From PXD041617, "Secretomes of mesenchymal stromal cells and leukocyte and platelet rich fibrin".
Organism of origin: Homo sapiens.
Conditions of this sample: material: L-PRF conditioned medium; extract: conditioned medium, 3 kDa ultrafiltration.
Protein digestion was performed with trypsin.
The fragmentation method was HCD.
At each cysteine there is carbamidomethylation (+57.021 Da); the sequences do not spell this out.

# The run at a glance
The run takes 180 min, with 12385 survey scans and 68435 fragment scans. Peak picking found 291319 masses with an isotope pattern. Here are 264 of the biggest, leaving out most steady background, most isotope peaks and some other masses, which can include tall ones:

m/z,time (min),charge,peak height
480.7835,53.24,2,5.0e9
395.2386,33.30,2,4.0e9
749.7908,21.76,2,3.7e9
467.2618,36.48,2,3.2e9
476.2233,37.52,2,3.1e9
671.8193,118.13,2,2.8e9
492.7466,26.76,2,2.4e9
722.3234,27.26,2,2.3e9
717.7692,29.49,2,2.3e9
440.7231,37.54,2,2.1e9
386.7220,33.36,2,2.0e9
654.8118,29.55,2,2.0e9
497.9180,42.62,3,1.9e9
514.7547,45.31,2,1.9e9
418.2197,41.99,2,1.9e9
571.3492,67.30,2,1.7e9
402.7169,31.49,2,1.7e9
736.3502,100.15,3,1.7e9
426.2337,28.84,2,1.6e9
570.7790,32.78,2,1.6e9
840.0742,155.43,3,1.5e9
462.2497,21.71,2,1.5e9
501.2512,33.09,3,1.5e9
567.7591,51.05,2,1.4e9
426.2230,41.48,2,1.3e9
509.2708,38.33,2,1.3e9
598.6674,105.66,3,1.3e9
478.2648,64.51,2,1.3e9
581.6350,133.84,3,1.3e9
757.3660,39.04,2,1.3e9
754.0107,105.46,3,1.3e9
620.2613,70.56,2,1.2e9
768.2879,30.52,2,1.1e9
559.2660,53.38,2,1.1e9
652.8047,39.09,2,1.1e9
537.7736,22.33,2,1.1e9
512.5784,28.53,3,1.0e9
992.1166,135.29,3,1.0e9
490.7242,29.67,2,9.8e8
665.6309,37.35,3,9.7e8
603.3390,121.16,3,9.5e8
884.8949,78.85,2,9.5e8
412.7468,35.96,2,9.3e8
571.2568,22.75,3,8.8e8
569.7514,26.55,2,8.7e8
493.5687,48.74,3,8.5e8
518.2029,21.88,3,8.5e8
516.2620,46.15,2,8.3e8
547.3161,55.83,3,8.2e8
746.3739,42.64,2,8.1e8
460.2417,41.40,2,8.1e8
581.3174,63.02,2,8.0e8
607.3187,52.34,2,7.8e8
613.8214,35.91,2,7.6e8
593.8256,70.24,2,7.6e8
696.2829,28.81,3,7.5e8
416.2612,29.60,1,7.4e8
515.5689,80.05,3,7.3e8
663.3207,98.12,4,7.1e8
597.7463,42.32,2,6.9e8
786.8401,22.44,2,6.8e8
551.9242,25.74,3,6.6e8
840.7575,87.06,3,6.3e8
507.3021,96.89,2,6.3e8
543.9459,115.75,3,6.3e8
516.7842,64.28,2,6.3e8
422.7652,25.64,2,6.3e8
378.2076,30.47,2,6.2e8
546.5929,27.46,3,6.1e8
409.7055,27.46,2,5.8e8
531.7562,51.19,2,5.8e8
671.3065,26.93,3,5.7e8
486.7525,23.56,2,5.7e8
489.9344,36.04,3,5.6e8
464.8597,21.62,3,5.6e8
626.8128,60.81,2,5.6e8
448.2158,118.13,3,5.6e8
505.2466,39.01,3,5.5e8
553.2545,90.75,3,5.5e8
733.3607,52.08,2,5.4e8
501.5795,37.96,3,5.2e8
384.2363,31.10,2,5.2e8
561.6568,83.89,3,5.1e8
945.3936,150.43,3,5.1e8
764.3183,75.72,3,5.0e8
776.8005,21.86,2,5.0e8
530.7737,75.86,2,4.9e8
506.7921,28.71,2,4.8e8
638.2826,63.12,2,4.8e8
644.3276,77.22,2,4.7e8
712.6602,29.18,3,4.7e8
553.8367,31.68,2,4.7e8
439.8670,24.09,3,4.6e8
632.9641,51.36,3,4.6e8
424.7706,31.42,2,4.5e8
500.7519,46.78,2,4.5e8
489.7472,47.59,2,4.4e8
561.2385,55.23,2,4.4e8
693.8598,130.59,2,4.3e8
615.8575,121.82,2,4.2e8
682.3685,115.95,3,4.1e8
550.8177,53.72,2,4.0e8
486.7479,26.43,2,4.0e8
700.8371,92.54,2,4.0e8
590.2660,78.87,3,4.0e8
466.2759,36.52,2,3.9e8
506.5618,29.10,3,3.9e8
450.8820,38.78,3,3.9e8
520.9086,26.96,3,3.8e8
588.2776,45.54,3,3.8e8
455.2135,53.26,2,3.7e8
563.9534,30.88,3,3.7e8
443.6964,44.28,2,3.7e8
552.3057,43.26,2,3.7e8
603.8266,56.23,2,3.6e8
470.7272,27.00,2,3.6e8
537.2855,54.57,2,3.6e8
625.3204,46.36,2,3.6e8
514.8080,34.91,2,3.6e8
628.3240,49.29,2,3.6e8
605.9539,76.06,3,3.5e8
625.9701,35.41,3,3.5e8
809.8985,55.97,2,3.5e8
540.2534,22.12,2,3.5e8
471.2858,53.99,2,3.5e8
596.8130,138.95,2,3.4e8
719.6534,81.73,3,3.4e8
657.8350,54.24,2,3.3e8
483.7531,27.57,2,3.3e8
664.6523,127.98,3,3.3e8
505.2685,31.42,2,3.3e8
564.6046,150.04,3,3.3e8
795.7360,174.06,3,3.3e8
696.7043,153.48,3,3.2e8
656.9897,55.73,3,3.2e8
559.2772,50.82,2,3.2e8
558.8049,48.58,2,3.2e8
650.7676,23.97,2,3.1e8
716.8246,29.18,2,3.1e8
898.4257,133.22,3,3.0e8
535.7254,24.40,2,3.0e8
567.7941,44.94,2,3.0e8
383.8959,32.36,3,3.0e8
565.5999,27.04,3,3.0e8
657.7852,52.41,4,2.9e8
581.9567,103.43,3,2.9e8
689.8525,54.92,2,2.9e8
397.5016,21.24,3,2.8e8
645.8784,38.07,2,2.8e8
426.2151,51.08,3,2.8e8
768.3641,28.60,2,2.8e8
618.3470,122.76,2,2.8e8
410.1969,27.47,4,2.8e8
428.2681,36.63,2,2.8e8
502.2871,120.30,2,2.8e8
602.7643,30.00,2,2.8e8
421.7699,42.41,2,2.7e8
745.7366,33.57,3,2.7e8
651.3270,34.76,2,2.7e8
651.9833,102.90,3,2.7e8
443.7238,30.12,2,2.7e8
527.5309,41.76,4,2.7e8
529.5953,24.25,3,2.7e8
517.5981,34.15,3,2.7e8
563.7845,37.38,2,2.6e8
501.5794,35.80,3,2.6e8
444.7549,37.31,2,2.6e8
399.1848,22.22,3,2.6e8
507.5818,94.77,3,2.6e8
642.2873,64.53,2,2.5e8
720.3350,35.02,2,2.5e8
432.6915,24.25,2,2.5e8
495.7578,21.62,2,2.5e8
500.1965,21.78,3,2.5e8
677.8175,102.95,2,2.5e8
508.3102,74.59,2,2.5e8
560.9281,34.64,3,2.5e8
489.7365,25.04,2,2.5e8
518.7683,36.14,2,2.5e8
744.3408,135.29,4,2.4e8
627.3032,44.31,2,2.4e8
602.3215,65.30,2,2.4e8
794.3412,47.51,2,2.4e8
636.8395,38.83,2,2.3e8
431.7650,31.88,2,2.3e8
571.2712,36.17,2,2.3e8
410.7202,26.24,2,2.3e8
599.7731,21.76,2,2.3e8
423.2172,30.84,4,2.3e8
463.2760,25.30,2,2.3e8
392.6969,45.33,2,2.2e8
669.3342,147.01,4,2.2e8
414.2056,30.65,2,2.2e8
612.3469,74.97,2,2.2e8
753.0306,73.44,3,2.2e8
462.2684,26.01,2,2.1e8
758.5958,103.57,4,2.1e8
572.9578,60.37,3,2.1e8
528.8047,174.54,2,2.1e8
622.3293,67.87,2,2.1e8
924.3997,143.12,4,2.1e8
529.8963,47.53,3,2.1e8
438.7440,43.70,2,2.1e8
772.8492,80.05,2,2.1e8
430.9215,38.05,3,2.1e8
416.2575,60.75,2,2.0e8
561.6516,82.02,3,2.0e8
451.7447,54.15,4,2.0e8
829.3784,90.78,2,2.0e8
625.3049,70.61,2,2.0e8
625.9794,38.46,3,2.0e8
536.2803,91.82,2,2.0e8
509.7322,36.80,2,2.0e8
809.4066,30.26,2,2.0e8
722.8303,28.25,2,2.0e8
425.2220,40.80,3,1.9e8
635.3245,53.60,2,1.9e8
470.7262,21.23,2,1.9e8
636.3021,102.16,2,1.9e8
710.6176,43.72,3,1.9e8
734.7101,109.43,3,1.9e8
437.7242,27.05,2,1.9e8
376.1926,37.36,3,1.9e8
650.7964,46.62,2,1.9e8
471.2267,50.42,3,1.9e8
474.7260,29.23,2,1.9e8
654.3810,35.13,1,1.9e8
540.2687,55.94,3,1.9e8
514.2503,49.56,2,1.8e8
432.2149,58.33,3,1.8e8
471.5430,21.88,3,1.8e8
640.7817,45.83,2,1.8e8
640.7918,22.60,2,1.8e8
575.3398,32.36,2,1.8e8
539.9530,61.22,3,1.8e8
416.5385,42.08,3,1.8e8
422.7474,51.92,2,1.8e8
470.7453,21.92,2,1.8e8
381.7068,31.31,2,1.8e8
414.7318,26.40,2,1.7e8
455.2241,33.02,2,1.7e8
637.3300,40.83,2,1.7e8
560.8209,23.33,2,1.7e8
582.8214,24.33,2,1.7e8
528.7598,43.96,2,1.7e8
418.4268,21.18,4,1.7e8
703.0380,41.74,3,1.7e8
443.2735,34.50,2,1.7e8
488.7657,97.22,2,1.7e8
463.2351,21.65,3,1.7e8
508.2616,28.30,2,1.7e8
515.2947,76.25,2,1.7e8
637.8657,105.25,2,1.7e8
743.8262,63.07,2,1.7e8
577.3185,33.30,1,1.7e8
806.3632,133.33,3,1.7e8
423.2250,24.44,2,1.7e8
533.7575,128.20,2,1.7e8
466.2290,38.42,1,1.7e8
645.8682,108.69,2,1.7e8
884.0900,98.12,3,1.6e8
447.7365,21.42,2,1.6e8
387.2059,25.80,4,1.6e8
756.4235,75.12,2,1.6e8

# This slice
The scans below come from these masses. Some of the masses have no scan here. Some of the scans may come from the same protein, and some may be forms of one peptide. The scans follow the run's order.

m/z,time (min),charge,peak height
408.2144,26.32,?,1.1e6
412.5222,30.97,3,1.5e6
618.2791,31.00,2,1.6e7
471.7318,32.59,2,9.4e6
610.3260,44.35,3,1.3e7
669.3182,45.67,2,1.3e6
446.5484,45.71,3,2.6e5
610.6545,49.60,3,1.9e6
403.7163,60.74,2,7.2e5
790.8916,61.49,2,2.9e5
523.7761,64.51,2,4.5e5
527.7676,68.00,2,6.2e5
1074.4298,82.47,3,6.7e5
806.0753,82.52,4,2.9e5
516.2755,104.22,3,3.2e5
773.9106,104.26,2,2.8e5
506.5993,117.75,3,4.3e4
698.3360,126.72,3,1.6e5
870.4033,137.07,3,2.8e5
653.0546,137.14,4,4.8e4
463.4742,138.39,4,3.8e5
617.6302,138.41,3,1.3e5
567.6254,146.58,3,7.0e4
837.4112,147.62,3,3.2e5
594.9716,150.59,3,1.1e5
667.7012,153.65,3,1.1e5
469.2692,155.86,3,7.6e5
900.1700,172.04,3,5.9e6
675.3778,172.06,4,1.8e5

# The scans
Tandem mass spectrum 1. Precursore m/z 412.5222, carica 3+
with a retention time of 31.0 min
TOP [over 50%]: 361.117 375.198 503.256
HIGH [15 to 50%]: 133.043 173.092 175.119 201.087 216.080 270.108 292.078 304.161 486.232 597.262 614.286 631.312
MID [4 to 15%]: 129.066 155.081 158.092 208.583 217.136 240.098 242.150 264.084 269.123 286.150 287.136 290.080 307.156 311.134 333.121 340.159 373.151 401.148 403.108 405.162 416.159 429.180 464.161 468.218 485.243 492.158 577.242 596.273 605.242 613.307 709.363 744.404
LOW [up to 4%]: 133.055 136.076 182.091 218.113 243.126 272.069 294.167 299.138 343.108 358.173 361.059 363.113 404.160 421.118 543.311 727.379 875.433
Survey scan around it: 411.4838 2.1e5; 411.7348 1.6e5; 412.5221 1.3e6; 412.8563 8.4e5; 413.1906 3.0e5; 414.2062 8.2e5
Match: AECMLQQAER 99%
Peak annotations: 175.119 y1 +R, 304.161 y2 +E, 375.198 y3 +A, 503.256 y4 +Q, 631.312 y5 +Q, 744.404 y6 +L, 875.433 y7 +M, 201.087 b2 +AE, 361.117 b3 +C, 492.158 b4 +M, 605.242 b5 +L, 158.092 y1-NH3, 286.150 y2-H2O, 287.136 y2-NH3, 358.173 y3-NH3, 485.243 y4-H2O, 486.232 y4-NH3, 243.126 y4-H2O 2+, 613.307 y5-H2O, 614.286 y5-NH3, 307.156 y5-H2O 2+, 727.379 y6-NH3, 343.108 b3-H2O, 173.092 a2, 333.121 a3, 464.161 a4, 242.150 internal-LQ, 264.084 internal-CM-CO, 272.069 internal-EC-H2O, 290.080 internal-EC, 292.078 internal-CM, 403.108 internal-ECM-H2O, 405.162 internal-CML, 421.118 internal-ECM, 133.043 imm. C(cam)

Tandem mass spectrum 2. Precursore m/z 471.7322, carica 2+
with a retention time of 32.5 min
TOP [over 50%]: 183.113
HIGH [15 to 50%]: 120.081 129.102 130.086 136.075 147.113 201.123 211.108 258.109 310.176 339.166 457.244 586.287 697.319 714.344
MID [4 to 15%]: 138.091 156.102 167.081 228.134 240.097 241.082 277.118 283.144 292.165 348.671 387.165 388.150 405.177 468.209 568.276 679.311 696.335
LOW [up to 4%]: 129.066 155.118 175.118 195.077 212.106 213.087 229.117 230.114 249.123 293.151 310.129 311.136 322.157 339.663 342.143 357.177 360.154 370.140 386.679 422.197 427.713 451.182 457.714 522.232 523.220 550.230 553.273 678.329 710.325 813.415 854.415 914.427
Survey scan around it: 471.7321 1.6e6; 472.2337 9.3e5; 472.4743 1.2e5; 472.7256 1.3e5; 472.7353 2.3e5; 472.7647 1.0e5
Match: EVQEFYK 99%
Peak annotations: 147.113 y1 +K, 310.176 y2 +Y, 457.244 y3 +F, 586.287 y4 +E, 714.344 y5 +Q, 813.415 y6 +V, 229.117 b2 +EV, 357.177 b3 +Q, 129.102 y1-H2O, 130.086 y1-NH3, 292.165 y2-H2O, 293.151 y2-NH3, 568.276 y4-H2O, 696.335 y5-H2O, 697.319 y5-NH3, 348.671 y5-H2O 2+, 211.108 b2-H2O, 339.166 b3-H2O, 468.209 b4-H2O, 201.123 a2, 228.134 internal-VQ, 230.114 internal-QE-CO, 240.097 internal-QE-H2O, 249.123 internal-EF-CO, 258.109 internal-QE, 277.118 internal-EF, 283.144 internal-FY-CO, 311.136 internal-FY, 387.165 internal-QEF-H2O, 405.177 internal-QEF, 120.081 imm. F, 136.075 imm. Y

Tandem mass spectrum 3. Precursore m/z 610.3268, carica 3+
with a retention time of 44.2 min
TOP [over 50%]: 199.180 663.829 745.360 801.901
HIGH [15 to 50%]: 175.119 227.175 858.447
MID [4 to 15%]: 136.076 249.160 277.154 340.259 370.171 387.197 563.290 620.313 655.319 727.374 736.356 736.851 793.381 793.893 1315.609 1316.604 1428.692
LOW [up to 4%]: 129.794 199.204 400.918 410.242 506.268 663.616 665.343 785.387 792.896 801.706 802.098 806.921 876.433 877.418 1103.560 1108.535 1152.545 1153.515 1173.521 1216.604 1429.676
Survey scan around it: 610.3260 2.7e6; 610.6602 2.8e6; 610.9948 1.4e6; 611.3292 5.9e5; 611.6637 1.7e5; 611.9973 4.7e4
Match: LLIYSNNQRPSGVPDR 99%
Peak annotations: 175.119 y1 +R, 387.197 y3 +PD, 727.374 y7, 506.268 y9 2+ +QR, 563.290 y10 2+ +N, 620.313 y11 2+ +N, 663.829 y12 2+ +S, 745.360 y13 2+ +Y, 801.901 y14 2+ +I, 858.447 y15 2+ +L, 227.175 b2 +LL, 340.259 b3 +I, 370.171 y3-NH3, 655.319 y12-NH3 2+, 736.356 y13-H2O 2+, 736.851 y13-NH3 2+, 792.896 y14-H2O 2+, 793.381 y14-NH3 2+, 199.180 a2, 249.160 internal-IY-CO, 277.154 internal-IY, 136.076 imm. Y

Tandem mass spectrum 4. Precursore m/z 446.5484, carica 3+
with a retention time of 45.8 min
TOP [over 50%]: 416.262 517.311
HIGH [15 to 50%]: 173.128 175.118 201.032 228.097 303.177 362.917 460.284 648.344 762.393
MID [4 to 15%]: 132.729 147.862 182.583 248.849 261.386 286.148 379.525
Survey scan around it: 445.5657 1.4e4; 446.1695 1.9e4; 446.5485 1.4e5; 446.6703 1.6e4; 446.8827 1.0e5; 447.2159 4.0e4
Match: GCTGSLNMTLQR 99%
Peak annotations: 175.118 y1 +R, 303.177 y2 +Q, 416.262 y3 +L, 517.311 y4 +T, 648.344 y5 +M, 762.393 y6 +N, 286.148 y2-NH3

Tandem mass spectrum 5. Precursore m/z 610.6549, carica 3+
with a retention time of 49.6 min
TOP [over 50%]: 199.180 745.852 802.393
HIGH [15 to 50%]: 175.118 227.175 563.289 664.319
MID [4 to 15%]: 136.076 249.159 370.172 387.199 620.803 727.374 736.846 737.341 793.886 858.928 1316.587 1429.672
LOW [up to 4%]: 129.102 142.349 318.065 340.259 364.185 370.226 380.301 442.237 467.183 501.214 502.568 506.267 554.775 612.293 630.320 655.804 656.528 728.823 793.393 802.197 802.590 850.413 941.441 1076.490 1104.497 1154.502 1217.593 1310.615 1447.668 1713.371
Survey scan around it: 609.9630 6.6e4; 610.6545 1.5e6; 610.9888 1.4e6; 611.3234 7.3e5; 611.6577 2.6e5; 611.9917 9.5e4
Against scan 3, this peptide measures about 0.98 Da heavier. Recurring here: scan 3's b2, b3, y1, y3, y7, y9 2+ and y10 2+. Moved by the same mass, divided by the ion's charge: that scan's y11 2+ to 620.803, y12 2+ to 664.319, y13 2+ to 745.852, y14 2+ to 802.393, y15 2+ to 858.928.
Match: LLIYSN(deam)NQRPSGVPDR 95%
Peak annotations: 175.118 y1 +R, 387.199 y3 +PD, 630.320 y6 +SGV, 727.374 y7 +P, 364.185 y7 2+, 442.237 y8 2+ +R, 506.267 y9 2+ +Q, 563.289 y10 2+ +N, 620.803 y11 2+ +N(deam), 664.319 y12 2+ +S, 745.852 y13 2+ +Y, 802.393 y14 2+ +I, 858.928 y15 2+ +L, 227.175 b2 +LL, 340.259 b3 +I, 370.172 y3-NH3, 554.775 y10-NH3 2+, 612.293 y11-NH3 2+, 1310.615 y12-NH3, 655.804 y12-NH3 2+, 736.846 y13-H2O 2+, 737.341 y13-NH3 2+, 793.393 y14-H2O 2+, 793.886 y14-NH3 2+, 850.413 y15-NH3 2+, 199.180 a2, 136.076 imm. Y

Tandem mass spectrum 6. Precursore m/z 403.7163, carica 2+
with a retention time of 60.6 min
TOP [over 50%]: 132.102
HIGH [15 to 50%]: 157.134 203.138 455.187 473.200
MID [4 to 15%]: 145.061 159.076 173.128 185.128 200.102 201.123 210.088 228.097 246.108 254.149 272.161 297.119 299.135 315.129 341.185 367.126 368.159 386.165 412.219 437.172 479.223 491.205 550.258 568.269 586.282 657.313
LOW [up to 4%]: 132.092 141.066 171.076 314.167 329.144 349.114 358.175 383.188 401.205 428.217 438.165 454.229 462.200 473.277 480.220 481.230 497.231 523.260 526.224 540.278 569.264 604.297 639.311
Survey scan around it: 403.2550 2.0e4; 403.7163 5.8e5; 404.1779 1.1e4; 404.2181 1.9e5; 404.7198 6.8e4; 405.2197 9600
Match: SGTSASLAI 98%
Peak annotations: 132.102 y1 +I, 203.138 y2 +A, 145.061 b2 +SG, 246.108 b3 +T, 491.205 b6 +SAS, 604.297 b7 +L, 185.128 y2-H2O, 228.097 b3-H2O, 315.129 b4-H2O, 386.165 b5-H2O, 473.200 b6-H2O, 586.282 b7-H2O, 657.313 b8-H2O, 141.066 internal-GT-H2O, 159.076 internal-GT, 173.128 internal-SL-CO, 201.123 internal-SL, 254.149 internal-ASL-H2O, 272.161 internal-ASL

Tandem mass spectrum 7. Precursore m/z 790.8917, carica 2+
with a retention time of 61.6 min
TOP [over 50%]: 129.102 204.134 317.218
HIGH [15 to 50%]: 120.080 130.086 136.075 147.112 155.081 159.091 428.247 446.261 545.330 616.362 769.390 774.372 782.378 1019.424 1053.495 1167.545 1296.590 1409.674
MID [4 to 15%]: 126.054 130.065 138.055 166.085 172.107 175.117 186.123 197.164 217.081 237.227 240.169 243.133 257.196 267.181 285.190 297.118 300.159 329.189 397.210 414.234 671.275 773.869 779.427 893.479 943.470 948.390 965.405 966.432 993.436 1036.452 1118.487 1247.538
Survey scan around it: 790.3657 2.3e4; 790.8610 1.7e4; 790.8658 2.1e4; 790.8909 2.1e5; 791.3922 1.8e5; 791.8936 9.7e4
Match: (carb)-KIENCNYAVELGK 45%; else (carb)-KLENCNYAVELGK 45%
Peak annotations, assuming the first: 147.112 y1 +K, 204.134 y2 +G, 317.218 y3 +L, 446.261 y4 +E, 545.330 y5 +V, 616.362 y6 +A, 779.427 y7 +Y, 893.479 y8 +N, 1053.495 y9 +C, 1167.545 y10 +N, 1296.590 y11 +E, 1409.674 y12 +I, 172.107 b1 +(carb)-K, 285.190 b2 +I, 414.234 b3 +E, 965.405 b7, 1036.452 b8 +A, 129.102 y1-H2O, 130.086 y1-NH3, 186.123 y2-H2O, 428.247 y4-H2O, 267.181 b2-H2O, 397.210 b3-NH3, 671.275 b5-NH3, 948.390 b7-NH3, 1019.424 b8-NH3, 1118.487 b9-NH3, 1247.538 b10-NH3, 257.196 a2, 782.378 prec-NH3 2+, 243.133 internal-IE, 136.075 imm. Y

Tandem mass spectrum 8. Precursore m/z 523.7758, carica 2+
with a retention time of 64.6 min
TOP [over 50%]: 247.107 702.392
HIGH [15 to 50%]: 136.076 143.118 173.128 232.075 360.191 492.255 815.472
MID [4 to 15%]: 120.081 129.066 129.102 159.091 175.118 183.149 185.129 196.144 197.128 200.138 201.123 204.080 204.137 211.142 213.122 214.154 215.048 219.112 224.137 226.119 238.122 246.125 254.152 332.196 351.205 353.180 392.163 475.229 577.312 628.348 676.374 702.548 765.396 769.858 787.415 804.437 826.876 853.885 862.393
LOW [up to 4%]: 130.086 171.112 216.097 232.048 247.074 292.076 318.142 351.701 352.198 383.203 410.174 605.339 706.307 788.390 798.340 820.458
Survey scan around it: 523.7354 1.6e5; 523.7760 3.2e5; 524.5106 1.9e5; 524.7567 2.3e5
Match: ACLPLPGYR 99%
Peak annotations: 175.118 y1 +R, 492.255 y4 +PGY, 605.339 y5 +L, 702.392 y6 +P, 351.701 y6 2+, 815.472 y7 +L, 232.075 b2 +AC, 475.229 y4-NH3, 238.122 y4-NH3 2+, 204.080 a2, 318.142 internal-PGY, 136.076 imm. Y

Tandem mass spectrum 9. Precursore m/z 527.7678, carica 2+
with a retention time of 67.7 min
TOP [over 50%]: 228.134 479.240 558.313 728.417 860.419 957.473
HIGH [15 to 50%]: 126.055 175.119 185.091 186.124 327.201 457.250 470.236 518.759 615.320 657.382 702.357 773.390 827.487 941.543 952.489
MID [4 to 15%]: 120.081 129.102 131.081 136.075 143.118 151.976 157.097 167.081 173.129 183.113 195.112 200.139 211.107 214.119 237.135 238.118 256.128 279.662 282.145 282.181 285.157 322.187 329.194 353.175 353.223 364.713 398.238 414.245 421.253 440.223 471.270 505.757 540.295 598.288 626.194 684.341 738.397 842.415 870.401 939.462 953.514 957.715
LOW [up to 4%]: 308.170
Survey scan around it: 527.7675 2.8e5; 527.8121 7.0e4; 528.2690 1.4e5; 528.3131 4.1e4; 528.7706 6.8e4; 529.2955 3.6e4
Match: PPSASGTPGQR 99%
Peak annotations: 175.119 y1 +R, 457.250 y4 +PGQ, 615.320 y6 +GT, 702.357 y7 +S, 773.390 y8 +A, 860.419 y9 +S, 957.473 y10 +P, 479.240 y10 2+, 195.112 b2 +PP, 282.145 b3 +S, 598.288 b7, 440.223 y4-NH3, 684.341 y7-H2O, 842.415 y9-H2O, 939.462 y10-H2O, 470.236 y10-H2O 2+, 518.759 prec-H2O 2+, 157.097 internal-PS-CO, 167.081 internal-PS-H2O, 185.091 internal-PS, 238.118 internal-PSA-H2O, 256.128 internal-PSA

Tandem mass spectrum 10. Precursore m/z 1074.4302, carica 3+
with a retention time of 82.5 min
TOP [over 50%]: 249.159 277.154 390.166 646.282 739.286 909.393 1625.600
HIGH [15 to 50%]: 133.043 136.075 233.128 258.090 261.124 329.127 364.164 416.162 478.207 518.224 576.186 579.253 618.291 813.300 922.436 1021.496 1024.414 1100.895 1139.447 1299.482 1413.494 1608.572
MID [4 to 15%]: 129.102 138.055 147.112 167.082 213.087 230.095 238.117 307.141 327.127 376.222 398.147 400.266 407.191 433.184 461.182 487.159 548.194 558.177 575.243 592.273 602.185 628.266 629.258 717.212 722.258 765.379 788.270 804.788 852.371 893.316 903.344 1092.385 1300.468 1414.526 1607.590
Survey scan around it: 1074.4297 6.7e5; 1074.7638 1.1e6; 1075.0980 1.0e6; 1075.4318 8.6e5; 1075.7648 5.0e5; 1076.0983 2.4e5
Match: LYVPYEQGAPCASCPDNCDDGLCTNGCK 99%
Peak annotations: 147.112 y1 +K, 307.141 y2 +C, 364.164 y3 +G, 478.207 y4 +N, 579.253 y5 +T, 739.286 y6 +C, 852.371 y7 +L, 909.393 y8 +G, 1024.414 y9 +D, 1139.447 y10 +D, 1299.482 y11 +C, 1413.494 y12 +N, 1625.600 y14 +PD, 813.300 y14 2+, 893.316 y15 2+ +C, 1100.895 y19 2+, 277.154 b2 +LY, 376.222 b3 +V, 765.379 b6 +PYE, 1021.496 b9 +QGA, 129.102 y1-H2O, 461.182 y4-NH3, 722.258 y6-NH3, 1607.590 y14-H2O, 1608.572 y14-NH3, 804.788 y14-NH3 2+, 1092.385 y19-NH3 2+, 1414.526 y25-H2O 2+, 249.159 a2, 213.087 internal-PD, 230.095 internal-PC-CO, 233.128 internal-PY-CO, 258.090 internal-PC, 261.124 internal-PY, 327.127 internal-PDN, 329.127 internal-APC, 390.166 internal-PYE, 416.162 internal-PCAS, 487.159 internal-CPDN, 518.224 internal-PYEQ, 575.243 internal-PYEQG, 576.186 internal-PCASC, 602.185 internal-PDNCD, 646.282 internal-PYEQGA, 717.212 internal-PDNCDD, 133.043 imm. C(cam), 136.075 imm. Y

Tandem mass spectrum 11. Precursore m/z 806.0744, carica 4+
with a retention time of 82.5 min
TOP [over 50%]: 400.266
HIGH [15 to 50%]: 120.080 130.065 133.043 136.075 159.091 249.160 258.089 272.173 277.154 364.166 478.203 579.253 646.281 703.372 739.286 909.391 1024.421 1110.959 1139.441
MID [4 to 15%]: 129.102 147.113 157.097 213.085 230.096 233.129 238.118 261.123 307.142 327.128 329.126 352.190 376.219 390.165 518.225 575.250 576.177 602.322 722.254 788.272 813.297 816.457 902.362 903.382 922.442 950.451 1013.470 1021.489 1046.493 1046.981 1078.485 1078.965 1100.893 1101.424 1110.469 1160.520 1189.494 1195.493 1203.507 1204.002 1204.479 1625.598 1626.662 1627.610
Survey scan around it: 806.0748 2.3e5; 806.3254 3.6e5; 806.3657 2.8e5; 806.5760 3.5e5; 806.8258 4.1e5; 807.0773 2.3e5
Same neutral mass as scan 10, in a different charge state and at about the same time. The peaks in common include scan 10's y5, y6, y8, y9, y10, y14, y14 2+ and y19 2+.
Match: LYVPYEQGAPCASCPDNCDDGLCTNGCK 99%
Peak annotations: 147.113 y1 +K, 307.142 y2 +C, 364.166 y3 +G, 478.203 y4 +N, 579.253 y5 +T, 739.286 y6 +C, 909.391 y8 +GL, 1024.421 y9 +D, 1139.441 y10 +D, 1625.598 y14, 813.297 y14 2+, 1100.893 y19 2+, 277.154 b2 +LY, 376.219 b3 +V, 950.451 b8, 1021.489 b9 +A, 129.102 y1-H2O, 722.254 y6-NH3, 249.160 a2, 327.128 internal-PDN, 329.126 internal-APC, 390.165 internal-PYE, 518.225 internal-PYEQ, 646.281 internal-PYEQGA, 133.043 imm. C(cam), 136.075 imm. Y

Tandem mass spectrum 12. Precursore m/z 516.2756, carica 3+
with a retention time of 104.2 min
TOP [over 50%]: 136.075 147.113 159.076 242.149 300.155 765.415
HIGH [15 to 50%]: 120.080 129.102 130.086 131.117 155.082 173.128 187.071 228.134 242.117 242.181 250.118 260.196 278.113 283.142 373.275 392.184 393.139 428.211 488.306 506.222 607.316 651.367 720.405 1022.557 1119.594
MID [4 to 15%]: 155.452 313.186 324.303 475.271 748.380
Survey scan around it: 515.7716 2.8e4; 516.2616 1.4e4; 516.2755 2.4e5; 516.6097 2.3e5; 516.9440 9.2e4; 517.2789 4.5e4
Match: DAIQPGSINYDLLK 99%
Peak annotations: 147.113 y1 +K, 260.196 y2 +L, 373.275 y3 +L, 488.306 y4 +D, 651.367 y5 +Y, 765.415 y6 +N, 1022.557 y9 +GSI, 1119.594 y10 +P, 187.071 b2 +DA, 300.155 b3 +I, 428.211 b4 +Q, 129.102 y1-H2O, 130.086 y1-NH3, 748.380 y6-NH3, 159.076 a2, 155.082 internal-PG, 228.134 internal-IN, 242.149 internal-IQ, 250.118 internal-NY-CO, 278.113 internal-NY, 313.186 internal-AIQ, 393.139 internal-NYD, 506.222 internal-INYD, 136.075 imm. Y

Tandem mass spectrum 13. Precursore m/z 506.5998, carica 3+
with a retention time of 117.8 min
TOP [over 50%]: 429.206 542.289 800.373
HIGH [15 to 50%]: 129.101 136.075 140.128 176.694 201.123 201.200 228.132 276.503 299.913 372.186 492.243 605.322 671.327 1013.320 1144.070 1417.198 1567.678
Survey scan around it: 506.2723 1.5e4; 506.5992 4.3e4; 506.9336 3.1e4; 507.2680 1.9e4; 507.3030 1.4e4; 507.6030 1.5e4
Match: YTLNILEEIGGGQ(-nh3)K 70%
Peak annotations: 372.186 y4, 429.206 y5 +G, 542.289 y6 +I, 671.327 y7 +E, 800.373 y8 +E, 492.243 b4, 605.322 b5 +I, 129.101 y1-H2O, 228.132 internal-LN, 136.075 imm. Y

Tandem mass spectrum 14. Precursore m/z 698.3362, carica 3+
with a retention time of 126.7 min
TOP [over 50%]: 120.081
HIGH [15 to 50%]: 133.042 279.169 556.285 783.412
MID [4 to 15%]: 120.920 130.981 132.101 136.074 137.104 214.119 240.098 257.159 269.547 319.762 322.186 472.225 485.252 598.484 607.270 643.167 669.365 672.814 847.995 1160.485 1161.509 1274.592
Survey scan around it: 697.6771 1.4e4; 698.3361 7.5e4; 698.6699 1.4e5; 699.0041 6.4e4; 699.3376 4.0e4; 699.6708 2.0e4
Match: AIHYALNCCGLAGGVEQFI 99%
Peak annotations: 132.101 y1 +I, 279.169 y2 +F, 322.186 b3 +AIH, 485.252 b4 +Y, 556.285 b5 +A, 669.365 b6 +L, 783.412 b7 +N, 472.225 b8 2+ +C, 1160.485 b10 +CG, 672.814 b12 2+ +LA, 214.119 internal-GGV, 120.081 imm. F, 133.042 imm. C(cam), 136.074 imm. Y

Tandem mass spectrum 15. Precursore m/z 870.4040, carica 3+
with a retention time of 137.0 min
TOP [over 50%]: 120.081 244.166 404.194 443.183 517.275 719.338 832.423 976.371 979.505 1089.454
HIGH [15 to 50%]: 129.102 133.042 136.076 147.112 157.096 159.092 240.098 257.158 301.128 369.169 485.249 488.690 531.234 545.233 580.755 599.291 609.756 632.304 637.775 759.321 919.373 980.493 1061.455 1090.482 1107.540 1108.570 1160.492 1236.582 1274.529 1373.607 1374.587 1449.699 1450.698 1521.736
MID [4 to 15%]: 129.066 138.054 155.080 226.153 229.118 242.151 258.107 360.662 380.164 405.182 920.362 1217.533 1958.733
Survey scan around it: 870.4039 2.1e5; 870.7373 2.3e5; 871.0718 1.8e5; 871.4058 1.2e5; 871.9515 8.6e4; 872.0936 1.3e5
Match: HYALNCCGLAGGVEQFISDICPK 99%
Peak annotations: 147.112 y1 +K, 244.166 y2 +P, 404.194 y3 +C, 517.275 y4 +I, 632.304 y5 +D, 719.338 y6 +S, 832.423 y7 +I, 979.505 y8 +F, 1107.540 y9 +Q, 1236.582 y10 +E, 1449.699 y13 +GGV, 301.128 b2 +HY, 485.249 b4 +AL, 599.291 b5 +N, 759.321 b6 +C, 380.164 b6 2+, 976.371 b8 +CG, 488.690 b8 2+, 1089.454 b9 +L, 545.233 b9 2+, 1160.492 b10 +A, 580.755 b10 2+, 1217.533 b11 +G, 1274.529 b12 +G, 637.775 b12 2+, 1373.607 b13 +V, 129.102 y1-H2O, 226.153 y2-H2O, 1061.455 a9, 129.066 internal-AG, 157.096 internal-GV, 229.118 internal-VE, 240.098 internal-EQ-H2O, 242.151 internal-GLA, 258.107 internal-EQ, 120.081 imm. F, 133.042 imm. C(cam), 136.076 imm. Y, 1450.698 y13 M+1

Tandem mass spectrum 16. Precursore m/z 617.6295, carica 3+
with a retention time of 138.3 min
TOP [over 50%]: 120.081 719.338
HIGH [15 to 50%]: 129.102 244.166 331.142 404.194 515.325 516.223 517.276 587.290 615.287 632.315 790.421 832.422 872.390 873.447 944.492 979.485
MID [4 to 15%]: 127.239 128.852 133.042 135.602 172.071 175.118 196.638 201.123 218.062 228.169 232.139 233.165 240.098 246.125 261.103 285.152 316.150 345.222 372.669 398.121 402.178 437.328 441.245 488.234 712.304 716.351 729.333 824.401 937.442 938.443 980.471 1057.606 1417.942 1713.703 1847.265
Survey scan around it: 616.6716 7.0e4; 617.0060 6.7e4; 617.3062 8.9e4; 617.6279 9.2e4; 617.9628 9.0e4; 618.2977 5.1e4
Relative to scan 15, this peptide measures about 758.32 Da lighter. Recurring here: scan 15's y2, y3, y4, y5, y6, y7 and y8. Shifted by that mass: scan 15's b10 to 402.178 (b4 here), b13 to 615.287 (b7 here).
Match: CGLAGGVEQFISDICPK 99%
Peak annotations: 244.166 y2 +PK, 404.194 y3 +C, 517.276 y4 +I, 632.315 y5 +D, 719.338 y6 +S, 832.422 y7 +I, 979.485 y8 +F, 218.062 b2 +CG, 331.142 b3 +L, 402.178 b4 +A, 516.223 b6 +GG, 615.287 b7 +V, 872.390 b9 +EQ, 129.102 y1-H2O, 716.351 y13-H2O 2+, 133.042 a1, 201.123 internal-IS, 285.152 internal-AGGV, 316.150 internal-ISD, 120.081 imm. F

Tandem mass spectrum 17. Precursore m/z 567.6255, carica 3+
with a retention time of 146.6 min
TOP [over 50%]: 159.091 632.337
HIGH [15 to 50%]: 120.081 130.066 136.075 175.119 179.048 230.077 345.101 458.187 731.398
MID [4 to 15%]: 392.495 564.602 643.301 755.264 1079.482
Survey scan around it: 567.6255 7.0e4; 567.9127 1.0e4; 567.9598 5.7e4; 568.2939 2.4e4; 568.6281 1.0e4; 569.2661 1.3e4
Match: NDDIIVNWVNETLR 90%
Peak annotations: 175.119 y1 +R, 632.337 y5, 731.398 y6 +V, 230.077 b2 +ND, 345.101 b3 +D, 458.187 b4 +I, 159.091 imm. W

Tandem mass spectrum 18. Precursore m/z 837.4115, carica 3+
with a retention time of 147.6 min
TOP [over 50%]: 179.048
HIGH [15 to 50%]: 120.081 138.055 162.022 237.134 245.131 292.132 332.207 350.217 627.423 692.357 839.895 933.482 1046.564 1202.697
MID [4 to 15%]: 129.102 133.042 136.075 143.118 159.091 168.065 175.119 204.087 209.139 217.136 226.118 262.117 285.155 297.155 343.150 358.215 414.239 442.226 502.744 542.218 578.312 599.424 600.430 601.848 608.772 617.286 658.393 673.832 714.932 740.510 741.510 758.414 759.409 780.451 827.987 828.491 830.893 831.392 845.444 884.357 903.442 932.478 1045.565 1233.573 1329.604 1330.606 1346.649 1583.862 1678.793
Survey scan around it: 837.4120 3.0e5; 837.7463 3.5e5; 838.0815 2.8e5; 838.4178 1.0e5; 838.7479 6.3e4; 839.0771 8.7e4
Match: HVIPMNPNTNDLFNAVGDGIVLC 99%
Peak annotations: 179.048 y1 +C, 292.132 y2 +L, 237.134 b2 +HV, 350.217 b3 +I, 578.312 b5 +PM, 692.357 b6 +N, 903.442 b8 +PN, 1233.573 b11 +TND, 617.286 b11 2+, 1346.649 b12 +L, 673.832 b12 2+, 1678.793 b15 +FNA, 839.895 b15 2+, 332.207 b3-H2O, 608.772 b11-NH3 2+, 830.893 b15-H2O 2+, 209.139 a2, 262.117 internal-FN, 285.155 internal-NAV, 542.218 internal-PNTND, 120.081 imm. F, 133.042 imm. C(cam)

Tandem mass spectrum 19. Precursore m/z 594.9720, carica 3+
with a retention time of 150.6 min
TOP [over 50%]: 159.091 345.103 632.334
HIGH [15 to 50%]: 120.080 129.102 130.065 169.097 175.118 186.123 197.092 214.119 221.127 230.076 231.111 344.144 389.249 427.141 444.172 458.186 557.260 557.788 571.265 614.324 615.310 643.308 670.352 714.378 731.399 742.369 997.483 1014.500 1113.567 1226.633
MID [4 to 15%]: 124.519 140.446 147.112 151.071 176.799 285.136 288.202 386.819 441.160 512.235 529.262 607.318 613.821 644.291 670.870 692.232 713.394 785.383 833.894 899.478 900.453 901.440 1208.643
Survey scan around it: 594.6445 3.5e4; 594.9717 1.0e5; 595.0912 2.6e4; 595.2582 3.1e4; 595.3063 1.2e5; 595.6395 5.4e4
Match: no reliable match

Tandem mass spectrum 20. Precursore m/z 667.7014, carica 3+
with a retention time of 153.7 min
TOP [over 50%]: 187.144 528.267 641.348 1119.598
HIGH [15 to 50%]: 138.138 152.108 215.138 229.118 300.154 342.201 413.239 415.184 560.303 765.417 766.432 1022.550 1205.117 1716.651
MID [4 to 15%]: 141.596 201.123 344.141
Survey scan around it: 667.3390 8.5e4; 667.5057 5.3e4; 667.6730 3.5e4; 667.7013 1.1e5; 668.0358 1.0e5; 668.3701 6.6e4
Compared with scan 12, this peptide measures about 454.28 Da heavier. Recurring here: scan 12's y6, y9 and y10. Moved by the same mass: that scan's b2 to 641.348 (b6 here).
Match: LDLIDAIQPGSINYDLLK 90%
Peak annotations: 187.144 y3 2+ +LLK, 765.417 y6 +NYD, 1022.550 y9 +GSI, 1119.598 y10 +P, 560.303 y10 2+, 229.118 b2 +LD, 342.201 b3 +L, 641.348 b6 +IDA, 201.123 a2, 300.154 internal-IDA, 413.239 internal-LIDA

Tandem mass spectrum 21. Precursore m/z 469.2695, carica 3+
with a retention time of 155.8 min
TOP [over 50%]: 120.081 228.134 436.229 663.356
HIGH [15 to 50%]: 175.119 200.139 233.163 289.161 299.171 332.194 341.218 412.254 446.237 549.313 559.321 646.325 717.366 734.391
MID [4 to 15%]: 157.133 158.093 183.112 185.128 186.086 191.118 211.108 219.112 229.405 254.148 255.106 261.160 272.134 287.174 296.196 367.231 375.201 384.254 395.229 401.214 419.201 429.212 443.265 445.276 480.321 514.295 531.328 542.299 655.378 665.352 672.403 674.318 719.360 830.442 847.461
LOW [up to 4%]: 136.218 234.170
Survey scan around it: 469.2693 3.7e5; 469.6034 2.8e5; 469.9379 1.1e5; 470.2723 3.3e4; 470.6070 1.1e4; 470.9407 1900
Match: LNLAFIANLFNR 99%
Peak annotations: 175.119 y1 +R, 289.161 y2 +N, 436.229 y3 +F, 549.313 y4 +L, 663.356 y5 +N, 734.391 y6 +A, 228.134 b2 +LN, 341.218 b3 +L, 412.254 b4 +A, 559.321 b5 +F, 672.403 b6 +I, 158.093 y1-NH3, 272.134 y2-NH3, 419.201 y3-NH3, 646.325 y5-NH3, 717.366 y6-NH3, 830.442 y7-NH3, 211.108 b2-NH3, 395.229 b4-NH3, 542.299 b5-NH3, 655.378 b6-NH3, 200.139 a2, 531.328 a5, 157.133 internal-LA-CO, 185.128 internal-LA, 186.086 internal-AN, 191.118 internal-AF-CO, 219.112 internal-AF, 233.163 internal-FI-CO, 261.160 internal-FI, 299.171 internal-NLA, 332.194 internal-LAF, 375.201 internal-NLF, 445.276 internal-LAFI, 446.237 internal-NLAF, 120.081 imm. F

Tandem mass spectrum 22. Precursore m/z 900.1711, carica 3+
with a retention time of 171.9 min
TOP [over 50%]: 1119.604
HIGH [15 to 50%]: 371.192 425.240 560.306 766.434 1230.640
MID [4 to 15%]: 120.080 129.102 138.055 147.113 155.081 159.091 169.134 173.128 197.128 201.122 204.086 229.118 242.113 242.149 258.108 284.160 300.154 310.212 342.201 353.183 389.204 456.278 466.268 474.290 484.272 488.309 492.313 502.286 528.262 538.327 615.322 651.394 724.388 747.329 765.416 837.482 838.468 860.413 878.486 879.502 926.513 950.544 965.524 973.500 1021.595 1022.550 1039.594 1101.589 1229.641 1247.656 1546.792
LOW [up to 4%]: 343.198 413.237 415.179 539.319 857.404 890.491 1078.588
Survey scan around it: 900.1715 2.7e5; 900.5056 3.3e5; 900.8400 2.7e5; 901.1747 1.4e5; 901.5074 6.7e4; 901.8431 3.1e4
Relative to scan 20, this peptide measures about 697.41 Da heavier. The peaks in common include scan 20's y6, y9, y10 and y10 2+. Shifted by that mass: scan 20's b2 to 926.513 (b9 here), b3 to 1039.594 (b10 here).
Match: ISTSLPVLDLIDAIQPGSINYDLLK 99%
Peak annotations: 147.113 y1 +K, 488.309 y4 +DLL, 765.416 y6 +NY, 878.486 y7 +I, 965.524 y8 +S, 1022.550 y9 +G, 1119.604 y10 +P, 560.306 y10 2+, 1247.656 y11 +Q, 1546.792 y14 +DAI, 201.122 b2 +IS, 389.204 b4 +TS, 502.286 b5 +L, 926.513 b9, 1039.594 b10 +L, 129.102 y1-H2O, 1101.589 y10-H2O, 1229.641 y11-H2O, 1230.640 y11-NH3, 615.322 y11-H2O 2+, 284.160 b3-H2O, 371.192 b4-H2O, 484.272 b5-H2O, 1021.595 b10-H2O, 173.128 a2, 474.290 a5, 155.081 internal-PG, 169.134 internal-PV-CO, 197.128 internal-PV, 229.118 internal-LD, 242.113 internal-PGS, 242.149 internal-IQ, 300.154 internal-IDA, 310.212 internal-LPV, 342.201 internal-LDL, 413.237 internal-LIDA, 425.240 internal-PVLD

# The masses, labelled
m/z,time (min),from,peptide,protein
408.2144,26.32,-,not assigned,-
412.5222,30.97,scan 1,AECMLQQAER,LCP1
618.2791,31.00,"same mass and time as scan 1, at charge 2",AECMLQQAER,LCP1
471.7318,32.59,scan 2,EVQEFYK,CD9
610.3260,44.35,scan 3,LLIYSNNQRPSGVPDR,IGLV1-47 (or a close relative)
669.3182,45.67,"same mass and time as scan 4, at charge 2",GCTGSLNMTLQR,PDLIM5
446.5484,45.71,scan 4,GCTGSLNMTLQR,PDLIM5
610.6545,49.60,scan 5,LLIYSN(deam)NQRPSGVPDR,IGLV1-47 (or a close relative)
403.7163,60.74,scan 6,SGTSASLAI,IGLV1-47 (or a close relative)
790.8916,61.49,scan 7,(carb)-KIENCNYAVELGK (I or L uncertain),LCP1 (or a close relative)
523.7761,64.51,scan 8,ACLPLPGYR,LCP1
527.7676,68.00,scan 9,PPSASGTPGQR,IGLV1-47 (or a close relative)
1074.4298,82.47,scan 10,LYVPYEQGAPCASCPDNCDDGLCTNGCK,CRISP3
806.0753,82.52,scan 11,LYVPYEQGAPCASCPDNCDDGLCTNGCK,CRISP3
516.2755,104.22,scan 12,DAIQPGSINYDLLK,LCP1
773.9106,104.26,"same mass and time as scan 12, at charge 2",DAIQPGSINYDLLK,LCP1
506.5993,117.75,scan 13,YTLNILEEIGGGQ(-nh3)K (uncertain),"LCP1, if the peptide is right"
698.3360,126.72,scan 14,AIHYALNCCGLAGGVEQFI,CD9
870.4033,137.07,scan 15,HYALNCCGLAGGVEQFISDICPK,CD9
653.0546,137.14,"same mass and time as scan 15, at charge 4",HYALNCCGLAGGVEQFISDICPK,CD9
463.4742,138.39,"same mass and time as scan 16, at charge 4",CGLAGGVEQFISDICPK,CD9
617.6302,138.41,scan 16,CGLAGGVEQFISDICPK,CD9
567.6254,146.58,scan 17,NDDIIVNWVNETLR,LCP1
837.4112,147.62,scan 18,HVIPMNPNTNDLFNAVGDGIVLC,LCP1
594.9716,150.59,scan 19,not assigned,-
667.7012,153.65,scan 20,LDLIDAIQPGSINYDLLK,LCP1
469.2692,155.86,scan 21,LNLAFIANLFNR,LCP1
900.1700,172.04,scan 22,ISTSLPVLDLIDAIQPGSINYDLLK,LCP1
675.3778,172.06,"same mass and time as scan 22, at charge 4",ISTSLPVLDLIDAIQPGSINYDLLK,LCP1

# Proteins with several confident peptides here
- Scans 1, 7, 8, 12, 17, 18, 20, 21 and 22: 9 peptides of Plastin-2 (LCP1, P13796). These scans cover residues 41-49, 142-164, 334-343, 362-373, 456-468, 517-530 and 546-570 of its 627 residues. 1 of the peptides could also come from a close relative. Scan 13 may belong here too.
- Scans 2, 14, 15 and 16: 4 peptides of CD9 antigen (CD9, P21926). These scans cover residues 120-126 and 145-169 of its 228 residues.
- Scans 3, 5, 6 and 9: 3 peptides of Immunoglobulin lambda variable 1-47 (IGLV1-47, P01700). These scans cover residues 26-36, 66-81 and 87-95 of its 117 residues. Each could also come from a close relative.